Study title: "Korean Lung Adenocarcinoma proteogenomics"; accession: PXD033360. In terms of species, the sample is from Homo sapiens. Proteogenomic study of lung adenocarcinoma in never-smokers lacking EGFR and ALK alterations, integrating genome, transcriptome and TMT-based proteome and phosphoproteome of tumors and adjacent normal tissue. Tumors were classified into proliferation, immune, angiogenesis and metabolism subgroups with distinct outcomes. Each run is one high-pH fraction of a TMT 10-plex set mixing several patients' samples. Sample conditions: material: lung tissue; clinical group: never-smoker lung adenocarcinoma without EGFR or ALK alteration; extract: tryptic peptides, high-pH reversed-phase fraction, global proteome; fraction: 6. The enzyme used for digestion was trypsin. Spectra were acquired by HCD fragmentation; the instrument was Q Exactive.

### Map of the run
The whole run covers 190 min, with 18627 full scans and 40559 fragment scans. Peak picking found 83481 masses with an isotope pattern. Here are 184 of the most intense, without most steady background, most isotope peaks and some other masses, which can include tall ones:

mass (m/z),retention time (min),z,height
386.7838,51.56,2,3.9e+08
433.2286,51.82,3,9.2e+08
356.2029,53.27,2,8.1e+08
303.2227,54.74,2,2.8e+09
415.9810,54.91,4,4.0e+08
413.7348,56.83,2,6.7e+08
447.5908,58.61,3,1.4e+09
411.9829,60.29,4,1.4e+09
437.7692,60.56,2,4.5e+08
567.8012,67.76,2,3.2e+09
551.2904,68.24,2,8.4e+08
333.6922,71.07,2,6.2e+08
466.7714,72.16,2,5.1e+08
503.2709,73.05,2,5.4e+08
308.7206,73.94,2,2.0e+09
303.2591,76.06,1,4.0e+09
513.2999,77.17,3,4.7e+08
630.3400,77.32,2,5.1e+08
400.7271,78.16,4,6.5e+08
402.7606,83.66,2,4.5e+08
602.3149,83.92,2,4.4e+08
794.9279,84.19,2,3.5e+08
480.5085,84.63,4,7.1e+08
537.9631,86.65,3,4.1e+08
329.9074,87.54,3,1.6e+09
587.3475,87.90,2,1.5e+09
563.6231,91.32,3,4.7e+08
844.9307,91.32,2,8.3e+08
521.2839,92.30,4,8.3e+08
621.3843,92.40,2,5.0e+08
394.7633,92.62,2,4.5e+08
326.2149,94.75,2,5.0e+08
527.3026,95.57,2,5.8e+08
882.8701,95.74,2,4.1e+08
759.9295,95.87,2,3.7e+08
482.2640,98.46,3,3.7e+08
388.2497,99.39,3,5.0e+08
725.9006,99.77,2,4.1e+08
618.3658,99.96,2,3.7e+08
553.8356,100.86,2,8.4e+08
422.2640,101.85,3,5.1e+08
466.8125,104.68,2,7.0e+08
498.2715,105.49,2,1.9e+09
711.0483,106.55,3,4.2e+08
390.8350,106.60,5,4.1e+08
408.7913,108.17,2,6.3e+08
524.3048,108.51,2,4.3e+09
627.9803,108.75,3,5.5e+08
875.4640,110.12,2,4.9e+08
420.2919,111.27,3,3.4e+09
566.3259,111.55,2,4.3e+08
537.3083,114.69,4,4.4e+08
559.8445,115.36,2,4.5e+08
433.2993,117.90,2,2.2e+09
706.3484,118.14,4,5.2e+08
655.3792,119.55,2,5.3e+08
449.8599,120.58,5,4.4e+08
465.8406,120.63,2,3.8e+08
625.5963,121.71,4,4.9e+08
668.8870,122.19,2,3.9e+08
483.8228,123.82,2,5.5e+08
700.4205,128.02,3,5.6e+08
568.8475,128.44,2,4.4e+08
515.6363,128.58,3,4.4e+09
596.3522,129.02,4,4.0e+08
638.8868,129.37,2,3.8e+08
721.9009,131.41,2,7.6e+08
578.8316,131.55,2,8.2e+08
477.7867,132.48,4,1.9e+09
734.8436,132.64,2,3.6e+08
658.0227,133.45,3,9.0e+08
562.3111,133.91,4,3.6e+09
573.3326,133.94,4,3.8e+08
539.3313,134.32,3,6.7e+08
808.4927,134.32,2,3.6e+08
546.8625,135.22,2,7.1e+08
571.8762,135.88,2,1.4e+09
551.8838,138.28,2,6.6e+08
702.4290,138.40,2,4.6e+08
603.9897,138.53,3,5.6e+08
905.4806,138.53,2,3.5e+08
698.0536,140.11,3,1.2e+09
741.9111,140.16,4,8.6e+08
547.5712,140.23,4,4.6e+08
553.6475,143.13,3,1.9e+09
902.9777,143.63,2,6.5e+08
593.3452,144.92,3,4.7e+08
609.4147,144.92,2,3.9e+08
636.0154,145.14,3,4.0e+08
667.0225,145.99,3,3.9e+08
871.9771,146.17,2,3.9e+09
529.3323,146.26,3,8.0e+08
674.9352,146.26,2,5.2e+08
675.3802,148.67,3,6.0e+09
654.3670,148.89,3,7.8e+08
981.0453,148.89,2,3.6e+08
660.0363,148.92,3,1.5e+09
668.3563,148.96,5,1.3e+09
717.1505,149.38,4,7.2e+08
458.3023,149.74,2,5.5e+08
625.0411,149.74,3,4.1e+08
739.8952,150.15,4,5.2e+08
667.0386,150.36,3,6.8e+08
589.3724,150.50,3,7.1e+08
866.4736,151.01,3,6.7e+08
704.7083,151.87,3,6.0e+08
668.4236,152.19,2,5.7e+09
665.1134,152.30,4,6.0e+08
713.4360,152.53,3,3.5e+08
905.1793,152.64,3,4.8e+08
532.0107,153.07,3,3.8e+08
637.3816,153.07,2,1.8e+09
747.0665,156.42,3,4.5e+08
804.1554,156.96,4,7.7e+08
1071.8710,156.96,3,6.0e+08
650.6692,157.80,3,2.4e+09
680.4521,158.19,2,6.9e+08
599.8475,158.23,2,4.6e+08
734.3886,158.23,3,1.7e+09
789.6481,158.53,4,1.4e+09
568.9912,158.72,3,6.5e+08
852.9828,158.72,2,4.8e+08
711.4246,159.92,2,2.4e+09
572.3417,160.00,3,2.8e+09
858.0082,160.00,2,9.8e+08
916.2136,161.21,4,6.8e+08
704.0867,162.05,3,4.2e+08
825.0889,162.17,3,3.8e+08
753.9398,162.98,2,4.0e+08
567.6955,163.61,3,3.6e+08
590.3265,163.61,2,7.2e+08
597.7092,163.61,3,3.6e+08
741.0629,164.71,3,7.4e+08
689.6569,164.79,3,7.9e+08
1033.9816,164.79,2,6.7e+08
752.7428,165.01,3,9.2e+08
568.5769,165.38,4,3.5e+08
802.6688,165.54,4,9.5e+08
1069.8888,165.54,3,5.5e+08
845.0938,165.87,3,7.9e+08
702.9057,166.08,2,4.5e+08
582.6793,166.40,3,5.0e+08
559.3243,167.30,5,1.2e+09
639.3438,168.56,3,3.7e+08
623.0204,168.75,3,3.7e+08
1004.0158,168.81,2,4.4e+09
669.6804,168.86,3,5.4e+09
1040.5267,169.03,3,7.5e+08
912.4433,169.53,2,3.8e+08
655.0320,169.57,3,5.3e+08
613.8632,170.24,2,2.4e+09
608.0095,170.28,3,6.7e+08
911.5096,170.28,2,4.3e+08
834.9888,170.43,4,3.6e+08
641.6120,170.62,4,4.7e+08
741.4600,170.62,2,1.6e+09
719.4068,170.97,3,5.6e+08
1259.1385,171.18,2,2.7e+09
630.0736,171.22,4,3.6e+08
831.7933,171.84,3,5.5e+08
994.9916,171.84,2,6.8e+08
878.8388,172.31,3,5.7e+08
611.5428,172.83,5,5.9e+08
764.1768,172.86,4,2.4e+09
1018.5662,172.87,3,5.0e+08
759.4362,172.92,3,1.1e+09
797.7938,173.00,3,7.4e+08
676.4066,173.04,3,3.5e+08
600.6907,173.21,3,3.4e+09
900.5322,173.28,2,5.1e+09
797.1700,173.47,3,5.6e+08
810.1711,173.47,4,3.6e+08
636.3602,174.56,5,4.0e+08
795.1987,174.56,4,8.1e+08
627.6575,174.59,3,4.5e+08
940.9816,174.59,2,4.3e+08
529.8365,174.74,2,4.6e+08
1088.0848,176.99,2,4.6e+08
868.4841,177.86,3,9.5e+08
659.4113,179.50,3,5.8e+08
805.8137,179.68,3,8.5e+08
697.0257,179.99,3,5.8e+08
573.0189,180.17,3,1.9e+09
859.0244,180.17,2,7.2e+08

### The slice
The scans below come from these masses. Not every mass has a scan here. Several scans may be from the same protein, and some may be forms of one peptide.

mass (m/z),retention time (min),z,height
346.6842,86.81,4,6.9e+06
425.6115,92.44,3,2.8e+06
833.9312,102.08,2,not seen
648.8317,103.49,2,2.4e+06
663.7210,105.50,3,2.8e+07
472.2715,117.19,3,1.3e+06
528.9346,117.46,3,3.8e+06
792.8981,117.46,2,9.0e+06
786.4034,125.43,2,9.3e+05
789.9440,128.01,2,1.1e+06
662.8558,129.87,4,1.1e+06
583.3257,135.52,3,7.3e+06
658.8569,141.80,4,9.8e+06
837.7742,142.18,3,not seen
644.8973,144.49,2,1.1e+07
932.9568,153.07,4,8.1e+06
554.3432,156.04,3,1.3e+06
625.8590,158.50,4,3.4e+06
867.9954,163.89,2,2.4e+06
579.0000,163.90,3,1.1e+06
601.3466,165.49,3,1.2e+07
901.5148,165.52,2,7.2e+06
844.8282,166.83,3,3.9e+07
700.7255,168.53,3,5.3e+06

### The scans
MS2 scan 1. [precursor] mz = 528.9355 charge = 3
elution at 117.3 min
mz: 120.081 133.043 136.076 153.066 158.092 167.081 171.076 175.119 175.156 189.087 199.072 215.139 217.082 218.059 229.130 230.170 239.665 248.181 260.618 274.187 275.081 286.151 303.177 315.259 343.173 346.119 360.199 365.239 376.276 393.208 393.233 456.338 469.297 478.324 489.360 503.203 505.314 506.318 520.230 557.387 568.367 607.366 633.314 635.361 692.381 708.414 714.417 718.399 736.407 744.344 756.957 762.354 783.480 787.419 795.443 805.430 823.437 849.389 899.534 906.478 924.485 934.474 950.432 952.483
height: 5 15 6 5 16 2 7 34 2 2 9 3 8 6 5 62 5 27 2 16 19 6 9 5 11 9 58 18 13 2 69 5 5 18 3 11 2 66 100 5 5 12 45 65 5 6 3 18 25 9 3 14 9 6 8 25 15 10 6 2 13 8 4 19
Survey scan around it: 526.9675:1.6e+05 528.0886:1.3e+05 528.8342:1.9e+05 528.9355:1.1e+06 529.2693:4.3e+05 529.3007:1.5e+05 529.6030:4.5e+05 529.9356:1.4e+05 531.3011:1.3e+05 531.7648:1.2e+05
ID: (tmt)-YIETSELC(cam)GGAR 99%
Peak labels: 520.230 [y5]; 393.233 [b1]; 506.318 [b2]; 635.361 [b3]; 230.170 [cleaved tag]; 360.199 [y4]; 633.314 [y6]; 175.119 [y1]; 805.430 [b5-H2O]; 736.407 [b4]; 952.483 [b6]; 275.081 [internal C(cam)GG]; 478.324 [a2]; 365.239 [a1]; 718.399 [b4-H2O]; 158.092 [y1-NH3]; 133.043 [imm. C(cam)]; 823.437 [b5]; 762.354 [y7]; 924.485 [a6]; 607.366 [a3]; 343.173 [y4-NH3]; 503.203 [y5-NH3]; 849.389 [y8]; 303.177 [y3]; 744.344 [y7-H2O]; 199.072 [internal SE-H2O]; 346.119 [internal C(cam)GGA]; 934.474 [b6-H2O]; 795.443 [a5]; 217.082 [internal SE]; 171.076 [internal TS-H2O]; 708.414 [a4]; 218.059 [internal C(cam)G]; 286.151 [y3-NH3]; 136.076 [imm. Y]; 229.130 [y2-NH3]; 950.432 [y9]; 189.087 [internal TS]; 260.618 [y5²⁺]

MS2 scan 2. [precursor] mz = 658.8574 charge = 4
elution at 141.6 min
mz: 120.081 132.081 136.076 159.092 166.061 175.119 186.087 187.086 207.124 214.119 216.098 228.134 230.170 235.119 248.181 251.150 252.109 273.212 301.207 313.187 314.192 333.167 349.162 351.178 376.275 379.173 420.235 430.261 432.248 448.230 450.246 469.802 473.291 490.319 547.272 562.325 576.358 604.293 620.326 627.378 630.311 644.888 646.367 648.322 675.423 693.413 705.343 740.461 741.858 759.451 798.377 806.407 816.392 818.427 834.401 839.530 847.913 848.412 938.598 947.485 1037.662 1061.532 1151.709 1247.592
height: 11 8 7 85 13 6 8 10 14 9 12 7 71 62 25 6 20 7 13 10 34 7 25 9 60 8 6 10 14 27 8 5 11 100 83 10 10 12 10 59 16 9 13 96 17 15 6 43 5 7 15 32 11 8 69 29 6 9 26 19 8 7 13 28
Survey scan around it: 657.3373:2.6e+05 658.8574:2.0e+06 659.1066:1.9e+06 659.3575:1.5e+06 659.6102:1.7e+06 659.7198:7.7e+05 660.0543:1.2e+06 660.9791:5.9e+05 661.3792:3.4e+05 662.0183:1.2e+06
ID: (tmt)-AMDTWLNADPHNVVVLHNK(tmt) 99%
Peak labels: 490.319 [y2]; 648.322 [b4]; 159.092 [imm. W]; 547.272 [b3]; 230.170 [cleaved tag]; 834.401 [b5]; 235.119 [internal PH]; 376.275 [y1]; 627.378 [y3]; 740.461 [y4]; 314.192 [y3²⁺]; 806.407 [a5]; 839.530 [y5]; 1247.592 [b9]; 448.230 [internal PHNV]; 938.598 [y6]; 349.162 [internal PHN]; 252.109 [internal HN]; 947.485 [b6]; 630.311 [b4-H2O]; 693.413 [y10²⁺]; 798.377 [b12²⁺]; 207.124 [internal PH-CO]; 432.248 [b2]; 301.207 [b1]; 1151.709 [y8]; 646.367 [internal PHNVVV]; 816.392 [b5-H2O]; 473.291 [y2-NH3]; 576.358 [y8²⁺]; 313.187 [internal NVV]; 430.261 [y9³⁺]; 620.326 [a4]; 351.178 [internal HNV]; 644.888 [y9²⁺]; 848.412 [b13²⁺ iso1]; 214.119 [internal NV]; 186.087 [internal NA]; 1037.662 [y7]; 450.246 [internal HNVV]; 228.134 [internal LN]; 1061.532 [b7]; 273.212 [a1]; 847.913 [b13²⁺]; 251.150 [internal LH]; 469.802 [y6²⁺]

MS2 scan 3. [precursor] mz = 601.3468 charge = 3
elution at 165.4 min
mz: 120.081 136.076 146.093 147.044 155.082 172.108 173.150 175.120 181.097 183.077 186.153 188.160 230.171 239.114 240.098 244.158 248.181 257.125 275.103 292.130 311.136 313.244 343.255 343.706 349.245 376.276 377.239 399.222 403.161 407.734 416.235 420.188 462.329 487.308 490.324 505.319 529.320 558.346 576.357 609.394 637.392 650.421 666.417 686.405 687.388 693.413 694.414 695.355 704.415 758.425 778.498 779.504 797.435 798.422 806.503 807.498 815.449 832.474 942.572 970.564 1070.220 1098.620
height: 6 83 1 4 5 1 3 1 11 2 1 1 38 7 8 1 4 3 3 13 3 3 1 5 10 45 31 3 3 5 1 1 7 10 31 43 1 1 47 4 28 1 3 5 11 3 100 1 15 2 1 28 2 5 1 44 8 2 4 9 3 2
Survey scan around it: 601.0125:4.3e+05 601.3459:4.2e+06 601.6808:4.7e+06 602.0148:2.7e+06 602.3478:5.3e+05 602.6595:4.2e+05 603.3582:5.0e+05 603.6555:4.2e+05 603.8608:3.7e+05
ID: (tmt)-FLFGIYQQAEK(tmt) 99%
Peak labels: 694.414 [b4]; 136.076 [imm. Y]; 576.357 [y3]; 376.276 [y1]; 807.498 [b5]; 505.319 [y2]; 230.171 [cleaved tag]; 490.324 [b2]; 377.239 [b1]; 637.392 [b3]; 779.504 [a5]; 704.415 [y4]; 292.130 [internal YQ]; 687.388 [y4-NH3]; 487.308 [y2-H2O]; 349.245 [a1]; 970.564 [b6]; 815.449 [y5-NH3]; 462.329 [a2]; 120.081 [imm. F]; 686.405 [y4-H2O]; 343.706 [y4-H2O²⁺]; 407.734 [y5-H2O²⁺]; 609.394 [a3]; 942.572 [a6]; 257.125 [internal QQ]; 666.417 [a4]; 1098.620 [b7]; 832.474 [y5]; 420.188 [internal YQQ]; 244.158 [y2-H2O²⁺]; 558.346 [y3-H2O]

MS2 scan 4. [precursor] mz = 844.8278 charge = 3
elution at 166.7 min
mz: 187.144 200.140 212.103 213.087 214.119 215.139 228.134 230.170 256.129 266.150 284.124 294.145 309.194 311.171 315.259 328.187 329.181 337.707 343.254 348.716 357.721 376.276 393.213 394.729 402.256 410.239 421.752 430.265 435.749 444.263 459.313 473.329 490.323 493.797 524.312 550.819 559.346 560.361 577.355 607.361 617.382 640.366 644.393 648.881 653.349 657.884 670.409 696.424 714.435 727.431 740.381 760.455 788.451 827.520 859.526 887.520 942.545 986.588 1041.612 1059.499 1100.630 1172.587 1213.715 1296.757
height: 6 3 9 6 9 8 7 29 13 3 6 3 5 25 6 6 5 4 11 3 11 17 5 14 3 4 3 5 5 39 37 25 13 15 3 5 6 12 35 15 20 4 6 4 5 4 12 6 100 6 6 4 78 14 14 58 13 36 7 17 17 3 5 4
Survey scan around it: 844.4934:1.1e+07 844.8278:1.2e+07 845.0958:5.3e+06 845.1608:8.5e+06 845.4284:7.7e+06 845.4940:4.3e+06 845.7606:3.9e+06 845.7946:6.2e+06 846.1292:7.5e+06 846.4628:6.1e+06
ID: (tmt)-IFSPNVVNLTLVDLPGM(ox)TK(tmt) 90%
Peak labels: 714.435 [y5-CH4SO]; 788.451 [b5]; 887.520 [b6]; 459.313 [y2-H2O]; 986.588 [b7]; 577.355 [b3]; 230.170 [cleaved tag]; 311.171 [internal PNV]; 617.382 [y4-CH4SO]; 1100.630 [b8]; 376.276 [y1]; 827.520 [y6-CH4SO]; 859.526 [a6]; 490.323 [b2]; 942.545 [y7-CH4SO]; 560.361 [y3-CH4SO]; 343.254 [b1]; 1041.612 [y8-CH4SO]; 328.187 [internal LVD]; 559.346 [b3-H2O]; 315.259 [a1]; 329.181 [internal NLT]; 1213.715 [b9]; 410.239 [internal PNVV]; 760.455 [a5]; 1296.757 [b10-H2O]

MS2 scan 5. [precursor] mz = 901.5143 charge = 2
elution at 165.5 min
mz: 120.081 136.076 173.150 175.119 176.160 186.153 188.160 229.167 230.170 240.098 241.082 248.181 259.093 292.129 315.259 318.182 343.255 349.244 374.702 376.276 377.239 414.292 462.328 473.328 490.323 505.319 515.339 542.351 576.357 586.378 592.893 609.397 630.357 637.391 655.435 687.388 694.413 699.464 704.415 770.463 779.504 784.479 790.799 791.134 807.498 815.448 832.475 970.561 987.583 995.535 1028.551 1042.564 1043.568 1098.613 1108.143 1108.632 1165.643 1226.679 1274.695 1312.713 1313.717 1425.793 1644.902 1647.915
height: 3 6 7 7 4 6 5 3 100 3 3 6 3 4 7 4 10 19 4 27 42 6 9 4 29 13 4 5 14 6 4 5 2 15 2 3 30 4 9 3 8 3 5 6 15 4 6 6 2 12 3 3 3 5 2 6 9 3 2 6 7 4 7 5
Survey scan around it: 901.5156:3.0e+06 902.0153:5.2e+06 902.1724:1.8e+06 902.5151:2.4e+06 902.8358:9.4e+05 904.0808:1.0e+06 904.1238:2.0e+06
Same neutral mass as scan 3, in a different charge state and at about the same time. Recurring here: that scan's b5, b6, b7, y1, y2, y3, y4 and y5.
ID: (tmt)-FLFGIYQQAEK(tmt) 99%
Peak labels: 230.170 [cleaved tag]; 377.239 [b1]; 694.413 [b4]; 490.323 [b2]; 376.276 [y1]; 349.244 [a1]; 807.498 [b5]; 637.391 [b3]; 576.357 [y3]; 505.319 [y2]; 995.535 [y6]; 704.415 [y4]; 462.328 [a2]; 1165.643 [y8]; 779.504 [a5]; 1313.717 [y9 iso1]; 1312.713 [y9]; 136.076 [imm. Y]; 832.475 [y5]; 970.561 [b6]; 609.397 [a3]; 1098.613 [b7]; 815.448 [y5-NH3]; 292.129 [internal YQ]; 1425.793 [y10]; 318.182 [internal LFG]; 120.081 [imm. F]; 687.388 [y4-NH3]; 1226.679 [b8]

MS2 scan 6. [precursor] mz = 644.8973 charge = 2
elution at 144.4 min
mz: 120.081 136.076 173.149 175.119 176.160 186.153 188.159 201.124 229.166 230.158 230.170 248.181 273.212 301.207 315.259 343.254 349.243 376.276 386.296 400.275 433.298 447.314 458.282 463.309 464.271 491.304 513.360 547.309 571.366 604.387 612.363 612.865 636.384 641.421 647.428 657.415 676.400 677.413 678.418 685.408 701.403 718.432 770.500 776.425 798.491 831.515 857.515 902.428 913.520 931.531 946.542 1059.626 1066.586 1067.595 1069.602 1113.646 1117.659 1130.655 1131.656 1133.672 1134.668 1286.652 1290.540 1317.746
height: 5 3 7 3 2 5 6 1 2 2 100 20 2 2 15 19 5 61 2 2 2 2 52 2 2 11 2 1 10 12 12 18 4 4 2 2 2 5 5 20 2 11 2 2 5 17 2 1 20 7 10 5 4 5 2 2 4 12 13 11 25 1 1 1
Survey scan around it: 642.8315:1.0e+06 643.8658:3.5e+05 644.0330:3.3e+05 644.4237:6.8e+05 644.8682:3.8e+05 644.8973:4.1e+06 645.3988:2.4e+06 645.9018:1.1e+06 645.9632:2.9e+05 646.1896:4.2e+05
ID: (tmt)-LDLNLDK(tmt) 99%
Peak labels: 230.170 [cleaved tag]; 376.276 [y1]; 458.282 [b2]; 685.408 [b4]; 913.520 [b6]; 343.254 [b1]; 831.515 [y5]; 315.259 [a1]; 604.387 [y3]; 718.432 [y4]; 491.304 [y2]; 571.366 [b3]; 946.542 [y6]; 798.491 [b5]; 636.384 [precursor-NH3²⁺]; 701.403 [y4-NH3]; 657.415 [a4]; 770.500 [a5]

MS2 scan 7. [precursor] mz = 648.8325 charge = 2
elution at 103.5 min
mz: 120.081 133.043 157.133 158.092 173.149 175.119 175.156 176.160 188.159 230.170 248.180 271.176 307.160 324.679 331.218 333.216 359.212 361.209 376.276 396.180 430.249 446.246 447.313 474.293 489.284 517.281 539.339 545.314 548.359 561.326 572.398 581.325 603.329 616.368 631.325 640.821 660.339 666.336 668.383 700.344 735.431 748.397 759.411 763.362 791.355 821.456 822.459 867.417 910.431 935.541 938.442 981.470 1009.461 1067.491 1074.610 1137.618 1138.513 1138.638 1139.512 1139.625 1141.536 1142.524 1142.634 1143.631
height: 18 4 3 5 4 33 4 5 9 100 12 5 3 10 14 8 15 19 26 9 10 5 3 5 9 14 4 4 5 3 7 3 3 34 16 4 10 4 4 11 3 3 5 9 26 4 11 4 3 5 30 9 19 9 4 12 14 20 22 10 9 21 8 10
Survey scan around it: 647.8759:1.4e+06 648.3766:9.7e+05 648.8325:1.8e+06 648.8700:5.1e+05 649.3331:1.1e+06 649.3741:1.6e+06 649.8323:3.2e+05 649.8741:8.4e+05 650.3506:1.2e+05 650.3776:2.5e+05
ID: (tmt)-EASNC(cam)FAIR 99%
Peak labels: 230.170 [cleaved tag]; 175.119 [y1]; 791.355 [b5]; 1009.461 [b7]; 120.081 [imm. F]; 631.325 [b4]; 359.212 [b1]; 331.218 [a1]; 517.281 [b3]; 430.249 [b2]; 763.362 [y6-NH3]; 981.470 [a7]; 489.284 [a3]; 158.092 [y1-NH3]; 271.176 [y2-NH3]; 666.336 [y5]; 133.043 [imm. C(cam)]; 867.417 [y7]; 603.329 [a4]

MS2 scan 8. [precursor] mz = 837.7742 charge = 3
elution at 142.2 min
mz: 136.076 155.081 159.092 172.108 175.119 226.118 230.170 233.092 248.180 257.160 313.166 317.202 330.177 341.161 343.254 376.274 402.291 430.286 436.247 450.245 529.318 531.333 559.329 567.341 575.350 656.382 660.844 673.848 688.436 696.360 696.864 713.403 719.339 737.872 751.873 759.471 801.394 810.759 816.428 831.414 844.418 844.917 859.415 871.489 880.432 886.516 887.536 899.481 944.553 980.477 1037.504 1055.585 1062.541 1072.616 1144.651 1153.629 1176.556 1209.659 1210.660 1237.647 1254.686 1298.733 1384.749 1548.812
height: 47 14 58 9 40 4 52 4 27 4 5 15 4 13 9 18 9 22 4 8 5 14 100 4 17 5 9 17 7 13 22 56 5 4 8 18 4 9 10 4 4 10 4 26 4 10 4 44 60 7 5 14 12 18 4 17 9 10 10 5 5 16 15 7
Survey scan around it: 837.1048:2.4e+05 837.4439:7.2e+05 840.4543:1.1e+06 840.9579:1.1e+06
ID: (tmt)-SLEPGWYSAM(ox)AQGQAISTLVR as its M+1 isotope 90%
Peak labels: 559.329 [b3]; 944.553 [y9]; 159.092 [imm. W]; 713.403 [b5]; 230.170 [cleaved tag]; 136.076 [imm. Y]; 899.481 [b6]; 175.119 [y1]; 871.489 [a6]; 430.286 [b2]; 759.471 [y7]; 1072.616 [y10]; 575.350 [y5]; 317.202 [b1]; 1384.749 [y14-CH4SO]; 531.333 [a3]; 1055.585 [y10-NH3]; 155.081 [internal PG]; 341.161 [internal PGW]; 1062.541 [b7]; 402.291 [a2]; 688.436 [y6]; 656.382 [b4]; 257.160 [y2-NH3]; 887.536 [y8]

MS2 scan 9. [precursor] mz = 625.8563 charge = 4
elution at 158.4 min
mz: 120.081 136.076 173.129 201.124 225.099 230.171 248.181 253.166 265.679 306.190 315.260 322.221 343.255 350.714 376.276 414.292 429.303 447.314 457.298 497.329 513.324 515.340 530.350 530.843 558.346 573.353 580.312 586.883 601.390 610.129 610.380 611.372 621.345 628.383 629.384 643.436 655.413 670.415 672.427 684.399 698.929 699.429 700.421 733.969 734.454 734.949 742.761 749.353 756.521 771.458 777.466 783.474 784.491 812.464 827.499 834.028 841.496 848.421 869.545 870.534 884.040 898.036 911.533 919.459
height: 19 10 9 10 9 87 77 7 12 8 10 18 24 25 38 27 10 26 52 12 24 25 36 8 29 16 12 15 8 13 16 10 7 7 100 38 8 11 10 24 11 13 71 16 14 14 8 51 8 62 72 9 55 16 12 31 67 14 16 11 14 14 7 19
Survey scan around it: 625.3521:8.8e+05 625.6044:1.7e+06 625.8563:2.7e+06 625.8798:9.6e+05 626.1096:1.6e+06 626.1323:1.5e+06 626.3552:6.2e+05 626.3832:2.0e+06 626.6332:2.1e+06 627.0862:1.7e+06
ID: (tmt)-ETSSDVALASHILTALREK(tmt) as its M+1 isotope 90%
Peak labels: 230.171 [cleaved tag]; 749.353 [b5]; 376.276 [y1]; 919.459 [b7]; 586.883 [y8²⁺]; 848.421 [b6]; 734.454 [y11²⁺]; 699.429 [y10²⁺ iso1]; 698.929 [y10²⁺]; 655.413 [y9²⁺]; 253.166 [y2²⁺]

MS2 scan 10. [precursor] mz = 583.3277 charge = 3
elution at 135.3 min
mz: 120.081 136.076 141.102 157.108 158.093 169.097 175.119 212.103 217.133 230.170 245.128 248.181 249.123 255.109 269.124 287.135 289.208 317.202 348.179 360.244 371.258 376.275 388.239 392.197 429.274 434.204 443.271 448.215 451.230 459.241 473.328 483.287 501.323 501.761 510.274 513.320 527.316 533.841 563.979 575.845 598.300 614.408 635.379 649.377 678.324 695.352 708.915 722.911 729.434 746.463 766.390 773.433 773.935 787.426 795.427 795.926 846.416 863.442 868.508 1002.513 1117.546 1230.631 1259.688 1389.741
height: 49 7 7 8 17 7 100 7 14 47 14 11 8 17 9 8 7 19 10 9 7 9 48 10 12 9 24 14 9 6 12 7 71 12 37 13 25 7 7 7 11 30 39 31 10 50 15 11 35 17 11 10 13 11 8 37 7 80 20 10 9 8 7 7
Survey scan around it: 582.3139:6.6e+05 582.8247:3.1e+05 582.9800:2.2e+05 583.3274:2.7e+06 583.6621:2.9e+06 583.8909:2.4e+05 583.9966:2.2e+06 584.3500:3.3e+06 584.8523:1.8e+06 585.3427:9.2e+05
ID: (tmt)-SALIDRPAPFFER 99%
Peak labels: 175.119 [y1]; 863.442 [y7]; 501.323 [b3]; 695.352 [y5]; 120.081 [imm. F]; 388.239 [b2]; 230.170 [cleaved tag]; 510.274 [y8²⁺]; 729.434 [b5]; 649.377 [b10²⁺]; 614.408 [b4]; 527.316 [b8²⁺]; 443.271 [b6²⁺]; 868.508 [b6-NH3]; 317.202 [b1]; 158.093 [y1-NH3]; 217.133 [internal PF-CO]; 245.128 [internal PF]; 501.761 [y8-NH3²⁺]; 473.328 [a3]; 722.911 [b11²⁺]; 766.390 [y6]; 787.426 [b12²⁺]; 598.300 [y4]; 392.197 [internal PFF]; 678.324 [y5-NH3]; 348.179 [y5²⁺]; 1002.513 [y8-NH3]; 1117.546 [y9-NH3]; 360.244 [a2]; 451.230 [y3]; 434.204 [y3-NH3]; 157.108 [y1-H2O]; 287.135 [y2-NH3]; 1230.631 [y10-NH3]; 169.097 [internal PA]; 575.845 [b9²⁺]; 846.416 [y7-NH3]; 483.287 [b7-NH3²⁺]; 289.208 [a1]; 141.102 [internal PA-CO]

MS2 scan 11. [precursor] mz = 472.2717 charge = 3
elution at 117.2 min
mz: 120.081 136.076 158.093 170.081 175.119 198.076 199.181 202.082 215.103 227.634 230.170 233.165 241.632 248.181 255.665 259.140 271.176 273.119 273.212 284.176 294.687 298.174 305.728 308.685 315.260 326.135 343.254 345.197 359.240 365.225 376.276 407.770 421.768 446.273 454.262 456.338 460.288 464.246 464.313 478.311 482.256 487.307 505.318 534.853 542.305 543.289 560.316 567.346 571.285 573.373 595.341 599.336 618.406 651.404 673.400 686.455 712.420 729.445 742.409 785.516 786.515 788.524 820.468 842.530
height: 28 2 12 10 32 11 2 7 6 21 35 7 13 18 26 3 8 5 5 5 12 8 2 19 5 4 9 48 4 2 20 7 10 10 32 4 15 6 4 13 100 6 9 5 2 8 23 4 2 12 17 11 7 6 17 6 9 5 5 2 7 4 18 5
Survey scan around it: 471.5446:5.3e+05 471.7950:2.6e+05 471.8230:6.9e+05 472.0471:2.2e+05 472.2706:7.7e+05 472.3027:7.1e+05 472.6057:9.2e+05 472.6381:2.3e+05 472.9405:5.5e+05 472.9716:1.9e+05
ID: (tmt)-DHIFLNSALR 99%
Peak labels: 482.256 [b2]; 345.197 [b1]; 230.170 [cleaved tag]; 175.119 [y1]; 454.262 [a2]; 120.081 [imm. F]; 560.316 [y5]; 820.468 [y7]; 595.341 [b3]; 673.400 [y6]; 241.632 [b2²⁺]; 158.093 [y1-NH3]; 446.273 [y4]; 271.176 [y2-NH3]; 543.289 [y5-NH3]; 298.174 [b3²⁺]; 202.082 [internal NS]; 464.246 [b2-H2O]; 273.119 [internal NSA]; 742.409 [b4]; 567.346 [a3]; 359.240 [y3]; 542.305 [y5-H2O]

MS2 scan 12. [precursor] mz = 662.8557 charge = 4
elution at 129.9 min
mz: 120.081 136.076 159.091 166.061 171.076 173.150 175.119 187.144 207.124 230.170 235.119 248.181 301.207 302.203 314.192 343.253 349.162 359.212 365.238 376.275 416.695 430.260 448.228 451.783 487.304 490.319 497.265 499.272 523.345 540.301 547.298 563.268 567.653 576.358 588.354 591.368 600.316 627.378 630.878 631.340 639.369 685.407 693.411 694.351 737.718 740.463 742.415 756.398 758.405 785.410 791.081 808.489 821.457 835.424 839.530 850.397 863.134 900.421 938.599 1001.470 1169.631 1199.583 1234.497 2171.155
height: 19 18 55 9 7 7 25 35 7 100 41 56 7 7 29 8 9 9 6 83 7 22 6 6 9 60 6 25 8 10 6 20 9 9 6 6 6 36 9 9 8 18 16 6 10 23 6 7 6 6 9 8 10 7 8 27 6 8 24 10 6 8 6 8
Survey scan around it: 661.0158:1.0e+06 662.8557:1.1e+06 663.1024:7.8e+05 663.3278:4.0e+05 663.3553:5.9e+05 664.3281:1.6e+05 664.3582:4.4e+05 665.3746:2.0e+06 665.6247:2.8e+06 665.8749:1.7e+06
Relative to scan 2, this peptide measures about 15.99 Da heavier. The peaks in common include that scan's y3, y3²⁺, y4, y5, y6, y8²⁺, y9³⁺ and y10²⁺. Shifted by that mass: that scan's b3 to 563.268, b5 to 850.397.
ID: (tmt)-AM(ox)DTWLNADPHNVVVLHNK(tmt) 99%
Peak labels: 230.170 [cleaved tag]; 376.275 [y1]; 490.319 [y2]; 159.091 [imm. W]; 235.119 [internal PH]; 627.378 [y3]; 314.192 [y3²⁺]; 850.397 [b5]; 499.272 [b3-CH4SO]; 938.599 [y6]; 740.463 [y4]; 430.260 [y9³⁺]; 563.268 [b3]; 693.411 [y10²⁺]; 349.162 [internal PHN]; 576.358 [y8²⁺]; 839.530 [y5]; 1199.583 [b9-CH4SO]; 207.124 [internal PH-CO]; 301.207 [b1]; 600.316 [b4-CH4SO]; 742.415 [y11-NH3²⁺]; 448.228 [internal PHNV]; 547.298 [internal PHNVV]

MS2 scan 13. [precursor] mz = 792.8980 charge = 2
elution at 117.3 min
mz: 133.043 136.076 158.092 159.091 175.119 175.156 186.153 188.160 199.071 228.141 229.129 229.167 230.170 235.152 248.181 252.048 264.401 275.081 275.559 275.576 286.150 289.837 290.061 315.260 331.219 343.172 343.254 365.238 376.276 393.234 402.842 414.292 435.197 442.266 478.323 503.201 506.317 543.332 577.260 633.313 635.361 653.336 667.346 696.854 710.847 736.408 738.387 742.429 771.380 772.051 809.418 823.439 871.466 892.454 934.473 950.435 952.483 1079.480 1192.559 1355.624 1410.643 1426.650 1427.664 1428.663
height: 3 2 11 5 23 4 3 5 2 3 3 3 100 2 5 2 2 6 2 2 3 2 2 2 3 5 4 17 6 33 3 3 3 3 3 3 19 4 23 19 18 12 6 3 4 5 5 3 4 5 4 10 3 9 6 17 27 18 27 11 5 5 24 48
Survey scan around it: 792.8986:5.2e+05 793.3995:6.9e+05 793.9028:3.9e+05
The same neutral mass as scan 1, at another charge and at about the same time. The peaks in common include scan 1's b2, b3, b4, b5, b6, y1, y6 and y9.
ID: (tmt)-YIETSELC(cam)GGAR 99%
Peak labels: 230.170 [cleaved tag]; 393.234 [b1]; 952.483 [b6]; 1192.559 [y11]; 175.119 [y1]; 633.313 [y6]; 506.317 [b2]; 635.361 [b3]; 1079.480 [y10]; 365.238 [a1]; 950.435 [y9]; 158.092 [y1-NH3]; 823.439 [b5]; 275.081 [internal C(cam)GG]; 934.473 [b6-H2O]; 343.172 [y4-NH3]; 736.408 [b4]; 133.043 [imm. C(cam)]; 478.323 [a2]; 503.201 [y5-NH3]; 229.129 [y2-NH3]; 286.150 [y3-NH3]; 136.076 [imm. Y]

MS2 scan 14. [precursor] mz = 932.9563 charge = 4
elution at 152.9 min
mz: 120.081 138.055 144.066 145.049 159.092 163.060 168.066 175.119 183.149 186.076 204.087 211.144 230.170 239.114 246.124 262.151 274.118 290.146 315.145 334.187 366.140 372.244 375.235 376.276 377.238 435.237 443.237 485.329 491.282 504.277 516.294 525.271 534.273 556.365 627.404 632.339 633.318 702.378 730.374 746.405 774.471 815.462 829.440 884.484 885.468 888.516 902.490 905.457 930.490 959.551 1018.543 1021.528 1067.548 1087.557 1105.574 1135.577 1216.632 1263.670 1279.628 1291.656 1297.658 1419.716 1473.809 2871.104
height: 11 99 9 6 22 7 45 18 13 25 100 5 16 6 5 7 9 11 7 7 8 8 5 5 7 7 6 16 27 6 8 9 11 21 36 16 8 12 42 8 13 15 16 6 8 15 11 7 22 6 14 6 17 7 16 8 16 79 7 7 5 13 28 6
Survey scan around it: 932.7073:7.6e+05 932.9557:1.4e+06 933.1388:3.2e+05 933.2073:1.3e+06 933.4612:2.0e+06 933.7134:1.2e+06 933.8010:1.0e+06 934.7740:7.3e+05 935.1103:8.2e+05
ID: none found

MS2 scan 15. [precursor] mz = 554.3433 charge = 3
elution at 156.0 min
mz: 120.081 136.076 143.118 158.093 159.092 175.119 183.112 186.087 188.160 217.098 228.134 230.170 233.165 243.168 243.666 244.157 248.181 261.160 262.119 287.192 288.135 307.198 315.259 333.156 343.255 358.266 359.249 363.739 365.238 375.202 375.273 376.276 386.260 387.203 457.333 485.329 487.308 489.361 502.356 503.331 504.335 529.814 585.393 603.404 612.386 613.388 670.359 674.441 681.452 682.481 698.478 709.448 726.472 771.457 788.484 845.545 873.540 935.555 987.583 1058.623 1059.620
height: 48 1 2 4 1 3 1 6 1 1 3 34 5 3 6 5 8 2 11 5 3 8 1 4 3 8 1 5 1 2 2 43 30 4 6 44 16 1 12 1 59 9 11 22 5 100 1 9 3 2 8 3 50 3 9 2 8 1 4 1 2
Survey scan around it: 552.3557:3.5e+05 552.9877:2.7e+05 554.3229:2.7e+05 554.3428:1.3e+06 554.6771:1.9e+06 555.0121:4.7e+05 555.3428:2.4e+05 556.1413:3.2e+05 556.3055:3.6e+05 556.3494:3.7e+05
ID: (tmt)-GVVQLFNAVQK(tmt) 99%
Peak labels: 613.388 [b4]; 504.335 [y2]; 726.472 [b5]; 120.081 [imm. F]; 485.329 [b3]; 376.276 [y1]; 230.170 [cleaved tag]; 386.260 [b2]; 603.404 [y3]; 487.308 [y2-NH3]; 585.393 [y3-H2O]; 262.119 [internal FN]; 788.484 [y5]; 674.441 [y4]; 698.478 [a5]; 873.540 [b6]; 358.266 [a2]; 457.333 [a3]; 186.087 [internal NA]; 287.192 [b1]; 244.157 [y2-NH3²⁺]; 233.165 [internal LF-CO]; 987.583 [b7]; 333.156 [internal FNA]; 158.093 [internal NA-CO]; 771.457 [y5-NH3]; 709.448 [b5-NH3]; 228.134 [internal VQ]; 261.160 [internal LF]; 845.545 [a6]; 375.202 [internal LFN]; 935.555 [y6]; 359.249 [y1-NH3]; 1058.623 [b8]

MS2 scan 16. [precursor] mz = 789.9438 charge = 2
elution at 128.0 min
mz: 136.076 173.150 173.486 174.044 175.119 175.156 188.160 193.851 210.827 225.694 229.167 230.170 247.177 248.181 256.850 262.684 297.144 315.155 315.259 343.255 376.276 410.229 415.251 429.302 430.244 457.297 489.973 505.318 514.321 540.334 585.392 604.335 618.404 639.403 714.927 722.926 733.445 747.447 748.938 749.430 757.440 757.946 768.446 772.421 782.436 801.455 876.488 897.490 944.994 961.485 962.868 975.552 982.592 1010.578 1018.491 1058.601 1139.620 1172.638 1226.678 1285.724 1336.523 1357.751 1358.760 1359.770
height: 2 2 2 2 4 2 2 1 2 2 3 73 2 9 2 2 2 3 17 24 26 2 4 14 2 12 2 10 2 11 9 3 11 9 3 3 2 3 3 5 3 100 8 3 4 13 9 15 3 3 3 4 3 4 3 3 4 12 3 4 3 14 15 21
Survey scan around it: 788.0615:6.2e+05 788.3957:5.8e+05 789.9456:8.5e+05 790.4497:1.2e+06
ID: (tmt)-INM(ox)VEELEK(tmt) 99%
Peak labels: 757.946 [precursor-CH4SO²⁺]; 230.170 [cleaved tag]; 376.276 [y1]; 343.255 [b1]; 315.259 [a1]; 897.490 [b6-CH4SO]; 429.302 [a2]; 457.297 [b2]; 1172.638 [y8-CH4SO]; 618.404 [y3]; 540.334 [b3-CH4SO]; 505.318 [y2]; 639.403 [b4-CH4SO]; 876.488 [y5]; 768.446 [b5-CH4SO]; 975.552 [y6]; 1139.620 [b8-CH4SO]; 1010.578 [b7-CH4SO]; 747.447 [y4]; 604.335 [b3]; 961.485 [b6]

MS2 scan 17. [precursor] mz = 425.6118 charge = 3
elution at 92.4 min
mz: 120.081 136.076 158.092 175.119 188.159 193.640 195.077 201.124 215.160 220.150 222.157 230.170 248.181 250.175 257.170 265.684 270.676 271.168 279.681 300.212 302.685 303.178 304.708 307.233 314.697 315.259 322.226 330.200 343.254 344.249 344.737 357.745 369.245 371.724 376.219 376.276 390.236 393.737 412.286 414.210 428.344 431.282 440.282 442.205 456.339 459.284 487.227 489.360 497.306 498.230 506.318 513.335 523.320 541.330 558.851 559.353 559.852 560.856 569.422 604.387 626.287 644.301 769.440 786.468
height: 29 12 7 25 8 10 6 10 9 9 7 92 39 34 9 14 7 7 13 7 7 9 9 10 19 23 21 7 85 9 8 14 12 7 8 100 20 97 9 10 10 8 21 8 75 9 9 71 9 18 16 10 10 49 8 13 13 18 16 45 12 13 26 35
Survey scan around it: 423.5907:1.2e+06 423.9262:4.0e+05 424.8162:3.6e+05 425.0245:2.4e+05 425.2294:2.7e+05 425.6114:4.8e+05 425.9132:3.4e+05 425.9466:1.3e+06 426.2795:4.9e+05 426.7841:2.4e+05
ID: (tmt)-RATIDIK(tmt) 98%
Peak labels: 376.276 [y1]; 393.737 [b5²⁺]; 230.170 [cleaved tag]; 489.360 [y2]; 541.330 [b3-NH3]; 604.387 [y3]; 786.468 [b5]; 769.440 [b5-NH3]; 440.282 [b2-NH3]; 279.681 [b3²⁺]; 193.640 [b1²⁺]; 220.150 [b2-H2O²⁺]; 271.168 [b3-NH3²⁺]; 270.676 [b3-H2O²⁺]

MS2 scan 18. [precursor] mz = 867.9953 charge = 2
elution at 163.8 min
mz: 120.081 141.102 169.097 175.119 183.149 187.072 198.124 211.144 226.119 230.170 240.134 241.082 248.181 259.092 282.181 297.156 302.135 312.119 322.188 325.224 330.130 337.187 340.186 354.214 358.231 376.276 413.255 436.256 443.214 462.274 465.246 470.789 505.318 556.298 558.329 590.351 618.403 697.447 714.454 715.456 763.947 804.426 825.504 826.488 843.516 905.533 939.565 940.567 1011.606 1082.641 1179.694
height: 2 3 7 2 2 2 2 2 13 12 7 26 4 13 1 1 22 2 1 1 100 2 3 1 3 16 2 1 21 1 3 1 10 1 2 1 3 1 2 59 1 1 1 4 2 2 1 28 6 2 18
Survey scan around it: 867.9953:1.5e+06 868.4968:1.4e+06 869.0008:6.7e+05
ID: (ac)-TDALLPAAPQPLEK(tmt) 99%
Peak labels: 330.130 [b3]; 715.456 [y4]; 940.567 [y6]; 241.082 [b2-H2O]; 302.135 [a3]; 443.214 [b4]; 1179.694 [y9]; 376.276 [y1]; 226.119 [internal PQ]; 259.092 [b2]; 230.170 [cleaved tag]; 505.318 [y2]; 169.097 [internal PA]; 240.134 [internal PAA]; 1011.606 [y7]; 826.488 [y5-NH3]; 465.246 [internal PAAPQ]; 618.403 [y3]; 141.102 [internal PA-CO]; 340.186 [internal PLE]; 211.144 [internal LP]; 198.124 [internal PQ-CO]; 312.119 [b3-H2O]; 183.149 [internal LP-CO]; 1082.641 [y8]; 337.187 [internal PAAP]; 843.516 [y5]; 187.072 [internal DA]; 697.447 [y4-H2O]; 297.156 [internal APQ]; 825.504 [y5-H2O]; 556.298 [b5]; 590.351 [y9²⁺]; 436.256 [internal PQPL]; 282.181 [internal LPA]

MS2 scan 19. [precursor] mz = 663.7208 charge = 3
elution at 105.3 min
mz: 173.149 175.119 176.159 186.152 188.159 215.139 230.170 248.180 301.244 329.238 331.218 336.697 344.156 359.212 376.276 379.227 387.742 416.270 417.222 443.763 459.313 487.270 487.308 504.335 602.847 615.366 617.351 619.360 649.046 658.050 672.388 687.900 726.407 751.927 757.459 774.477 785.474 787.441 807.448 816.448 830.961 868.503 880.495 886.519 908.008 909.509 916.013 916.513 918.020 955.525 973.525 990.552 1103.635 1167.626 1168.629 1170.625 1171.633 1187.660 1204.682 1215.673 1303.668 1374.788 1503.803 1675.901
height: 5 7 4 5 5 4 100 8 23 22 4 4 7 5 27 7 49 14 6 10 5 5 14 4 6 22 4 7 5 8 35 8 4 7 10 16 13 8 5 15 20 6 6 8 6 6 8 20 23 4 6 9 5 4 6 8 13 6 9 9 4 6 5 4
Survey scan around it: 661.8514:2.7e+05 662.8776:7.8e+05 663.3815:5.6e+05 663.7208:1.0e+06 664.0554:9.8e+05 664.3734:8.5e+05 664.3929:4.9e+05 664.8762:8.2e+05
ID: (tmt)-VSAQGITLTDNQRK(tmt) 99%
Peak labels: 230.170 [cleaved tag]; 387.742 [y4²⁺]; 672.388 [b5]; 376.276 [y1]; 301.244 [a1]; 329.238 [b1]; 615.366 [b4]; 830.961 [y13²⁺]; 774.477 [y4]; 416.270 [b2]; 487.308 [b3]; 785.474 [b6]; 990.552 [y6]; 1204.682 [y8]; 1215.673 [b10]; 886.519 [b7]; 687.900 [y10²⁺]; 658.050 [precursor-NH3³⁺]; 787.441 [y12²⁺]; 379.227 [y4-NH3²⁺]; 751.927 [y11²⁺]; 344.156 [internal SAQG]; 973.525 [y6-NH3]; 868.503 [b7-H2O]; 1187.660 [y8-NH3]; 602.847 [y8²⁺]; 1374.788 [y10]; 459.313 [a3]; 1103.635 [y7]; 487.270 [y6-NH3²⁺]; 807.448 [b13²⁺]; 215.139 [internal IT]

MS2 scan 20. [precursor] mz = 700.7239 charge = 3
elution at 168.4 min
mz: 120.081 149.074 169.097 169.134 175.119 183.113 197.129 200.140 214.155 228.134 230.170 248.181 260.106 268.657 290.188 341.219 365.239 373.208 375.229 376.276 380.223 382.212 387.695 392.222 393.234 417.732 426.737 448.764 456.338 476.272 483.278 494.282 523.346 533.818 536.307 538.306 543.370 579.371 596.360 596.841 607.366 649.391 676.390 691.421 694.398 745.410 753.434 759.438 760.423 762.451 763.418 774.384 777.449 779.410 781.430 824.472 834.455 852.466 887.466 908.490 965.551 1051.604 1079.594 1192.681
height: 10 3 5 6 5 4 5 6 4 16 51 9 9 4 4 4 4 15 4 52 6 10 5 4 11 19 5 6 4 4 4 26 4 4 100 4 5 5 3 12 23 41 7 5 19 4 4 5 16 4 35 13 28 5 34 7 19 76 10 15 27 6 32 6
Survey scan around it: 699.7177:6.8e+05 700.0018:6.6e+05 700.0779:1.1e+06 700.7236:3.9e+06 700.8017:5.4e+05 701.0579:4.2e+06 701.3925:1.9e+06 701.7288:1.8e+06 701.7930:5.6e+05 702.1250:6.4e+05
ID: (tmt)-YTISSALNLMQIC(cam)K(tmt) 99%
Peak labels: 536.307 [y2]; 852.466 [b6]; 376.276 [y1]; 230.170 [cleaved tag]; 649.391 [y3]; 763.418 [b5-H2O]; 781.430 [b5]; 1079.594 [b8]; 777.449 [y4]; 965.551 [b7]; 494.282 [b2]; 607.366 [b3]; 694.398 [b4]; 834.455 [b6-H2O]; 228.134 [internal LN]; 760.423 [y4-NH3]; 908.490 [y5]; 393.234 [b1]; 260.106 [internal MQ]; 824.472 [a6]; 676.390 [b4-H2O]; 1192.681 [b9]; 200.140 [internal LN-CO]; 1051.604 [a8]; 759.438 [y4-H2O]; 579.371 [a3]; 753.434 [a5]; 365.239 [a1]; 476.272 [b2-H2O]; 268.657 [y2²⁺]; 341.219 [internal LNL]

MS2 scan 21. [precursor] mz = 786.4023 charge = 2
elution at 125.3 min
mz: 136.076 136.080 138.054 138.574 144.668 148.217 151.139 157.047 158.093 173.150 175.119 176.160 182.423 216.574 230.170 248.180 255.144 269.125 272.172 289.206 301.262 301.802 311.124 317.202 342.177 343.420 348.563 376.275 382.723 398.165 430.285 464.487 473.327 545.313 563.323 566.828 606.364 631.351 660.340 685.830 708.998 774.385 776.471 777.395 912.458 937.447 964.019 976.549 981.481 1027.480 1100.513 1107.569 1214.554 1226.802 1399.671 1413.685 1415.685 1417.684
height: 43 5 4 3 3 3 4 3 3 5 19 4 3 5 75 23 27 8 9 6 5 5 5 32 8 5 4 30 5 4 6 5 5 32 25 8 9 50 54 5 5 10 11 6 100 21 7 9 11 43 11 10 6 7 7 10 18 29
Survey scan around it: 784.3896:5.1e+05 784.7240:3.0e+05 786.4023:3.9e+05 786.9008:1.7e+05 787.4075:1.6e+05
ID: (tmt)-SLDN(deam)GGYYISPR 99%
Peak labels: 912.458 [y8]; 230.170 [cleaved tag]; 660.340 [b4]; 136.076 [imm. Y]; 1027.480 [y9]; 317.202 [b1]; 545.313 [b3]; 255.144 [y2-NH3]; 937.447 [b7]; 175.119 [y1]; 1100.513 [b8]; 774.385 [b6]; 272.172 [y2]; 342.177 [y3-NH3]; 289.206 [a1]; 777.395 [precursor-H2O²⁺]; 430.285 [b2]; 158.093 [y1-NH3]

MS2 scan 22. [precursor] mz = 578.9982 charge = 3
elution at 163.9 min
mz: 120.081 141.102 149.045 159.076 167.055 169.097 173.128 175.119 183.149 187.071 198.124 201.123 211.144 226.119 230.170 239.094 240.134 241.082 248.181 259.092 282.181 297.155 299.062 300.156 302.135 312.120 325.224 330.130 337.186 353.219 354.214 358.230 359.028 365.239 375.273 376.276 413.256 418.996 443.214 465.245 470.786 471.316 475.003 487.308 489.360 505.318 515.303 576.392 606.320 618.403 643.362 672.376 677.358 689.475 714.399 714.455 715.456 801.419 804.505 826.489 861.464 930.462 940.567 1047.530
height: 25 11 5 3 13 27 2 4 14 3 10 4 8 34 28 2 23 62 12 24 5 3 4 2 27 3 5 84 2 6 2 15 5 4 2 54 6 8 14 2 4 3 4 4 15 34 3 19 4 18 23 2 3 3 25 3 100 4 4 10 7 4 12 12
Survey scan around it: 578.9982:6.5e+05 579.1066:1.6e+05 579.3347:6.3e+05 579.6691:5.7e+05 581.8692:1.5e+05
Same neutral mass as scan 18, at another charge and at about the same time. Shared peaks include that scan's b2, b3, b4, y1, y2, y3, y4 and y6.
ID: (ac)-TDALLPAAPQPLEK(tmt) 99%
Peak labels: 715.456 [y4]; 330.130 [b3]; 241.082 [b2-H2O]; 376.276 [y1]; 505.318 [y2]; 226.119 [internal PQ]; 230.170 [cleaved tag]; 169.097 [internal PA]; 302.135 [a3]; 259.092 [b2]; 240.134 [internal PAA]; 618.403 [y3]; 358.230 [y4²⁺]; 183.149 [internal LP-CO]; 443.214 [b4]; 940.567 [y6]; 141.102 [internal PA-CO]; 826.489 [y5-NH3]; 198.124 [internal PQ-CO]; 211.144 [internal LP]; 413.256 [y5-H2O²⁺]; 353.219 [internal LPAA]; 282.181 [internal LPA]; 487.308 [y2-H2O]; 470.786 [y6²⁺]; 159.076 [internal DA-CO]; 187.071 [internal DA]; 297.155 [internal APQ]; 312.120 [b3-H2O]; 337.186 [internal PAAP]; 465.245 [internal PAAPQ]; 300.156 [internal DAL]

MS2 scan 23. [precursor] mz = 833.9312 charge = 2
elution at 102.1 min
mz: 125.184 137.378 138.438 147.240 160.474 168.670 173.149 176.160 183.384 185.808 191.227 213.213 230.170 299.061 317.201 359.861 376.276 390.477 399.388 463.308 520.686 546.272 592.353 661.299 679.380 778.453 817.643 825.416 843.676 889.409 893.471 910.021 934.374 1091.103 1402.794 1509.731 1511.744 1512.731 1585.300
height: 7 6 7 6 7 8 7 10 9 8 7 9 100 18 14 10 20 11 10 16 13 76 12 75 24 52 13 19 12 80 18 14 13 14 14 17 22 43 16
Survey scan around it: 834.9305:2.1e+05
ID: (tmt)-SNDDLDVSESK(tmt) 99%
Peak labels: 230.170 [cleaved tag]; 889.409 [b6]; 546.272 [b3]; 661.299 [b4]; 778.453 [y5]; 679.380 [y4]; 376.276 [y1]; 825.416 [precursor-NH3²⁺]; 893.471 [y6]; 463.308 [y2]; 317.201 [b1]; 592.353 [y3]

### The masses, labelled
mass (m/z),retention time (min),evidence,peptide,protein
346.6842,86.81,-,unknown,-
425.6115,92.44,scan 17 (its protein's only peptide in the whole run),(tmt)-RATIDIK(tmt),CCDC88A (rests on one peptide)
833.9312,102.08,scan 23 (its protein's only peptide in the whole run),(tmt)-SNDDLDVSESK(tmt),SIRT1 (rests on one peptide)
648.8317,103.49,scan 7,(tmt)-EASNC(cam)FAIR,ITM2B
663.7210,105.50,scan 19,(tmt)-VSAQGITLTDNQRK(tmt),TNS1 (or a close relative)
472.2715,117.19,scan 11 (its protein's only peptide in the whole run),(tmt)-DHIFLNSALR,GLCE (rests on one peptide)
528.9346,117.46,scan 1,(tmt)-YIETSELC(cam)GGAR,DNM1L
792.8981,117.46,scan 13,(tmt)-YIETSELC(cam)GGAR,DNM1L
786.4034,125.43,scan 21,(tmt)-SLDN(deam)GGYYISPR,LYN
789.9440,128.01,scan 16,(tmt)-INM(ox)VEELEK(tmt),KARS1
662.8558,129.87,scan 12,(tmt)-AM(ox)DTWLNADPHNVVVLHNK(tmt),TNS1
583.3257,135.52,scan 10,(tmt)-SALIDRPAPFFER,EPB41L1
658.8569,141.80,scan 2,(tmt)-AMDTWLNADPHNVVVLHNK(tmt),TNS1
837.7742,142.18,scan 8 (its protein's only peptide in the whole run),(tmt)-SLEPGWYSAM(ox)AQGQAISTLVR as its M+1 isotope,GLCE (rests on one peptide)
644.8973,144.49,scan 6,(tmt)-LDLNLDK(tmt),ITM2B
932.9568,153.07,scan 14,unknown,-
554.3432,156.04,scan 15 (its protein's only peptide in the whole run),(tmt)-GVVQLFNAVQK(tmt),RRP15 (rests on one peptide)
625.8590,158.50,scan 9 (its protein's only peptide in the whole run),(tmt)-ETSSDVALASHILTALREK(tmt) as its M+1 isotope,DFFA (rests on one peptide)
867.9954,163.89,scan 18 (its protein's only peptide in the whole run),(ac)-TDALLPAAPQPLEK(tmt),RHPN2 (rests on one peptide)
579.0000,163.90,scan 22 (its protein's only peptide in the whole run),(ac)-TDALLPAAPQPLEK(tmt),RHPN2 (rests on one peptide)
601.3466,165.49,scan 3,(tmt)-FLFGIYQQAEK(tmt),ACP2
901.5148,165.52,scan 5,(tmt)-FLFGIYQQAEK(tmt),ACP2
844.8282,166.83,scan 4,(tmt)-IFSPNVVNLTLVDLPGM(ox)TK(tmt),DNM1L
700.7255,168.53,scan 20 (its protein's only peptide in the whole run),(tmt)-YTISSALNLMQIC(cam)K(tmt),RPP30 (rests on one peptide)

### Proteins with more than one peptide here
- Scans 1, 4 and 13: 2 peptides of Dynamin-1-like protein (DNM1L, O00429). These scans cover residues 134-152 and 354-365 of its 736 residues.
- Scans 2, 12 and 19: 2 peptides of Tensin-1 (TNS1, Q9HBL0). These scans cover residues 221-239 and 1745-1758 of its 1839 residues. 1 of the peptides could also come from a close relative.
- Scans 6 and 7: 2 peptides of Integral membrane protein 2B (ITM2B, Q9Y287). These scans cover residues 157-163 and 244-252 of its 266 residues.
- Scans 8 and 11: 2 peptides of D-glucuronyl C5-epimerase (GLCE, O94923). These scans cover residues 436-456 and 463-472 of its 617 residues.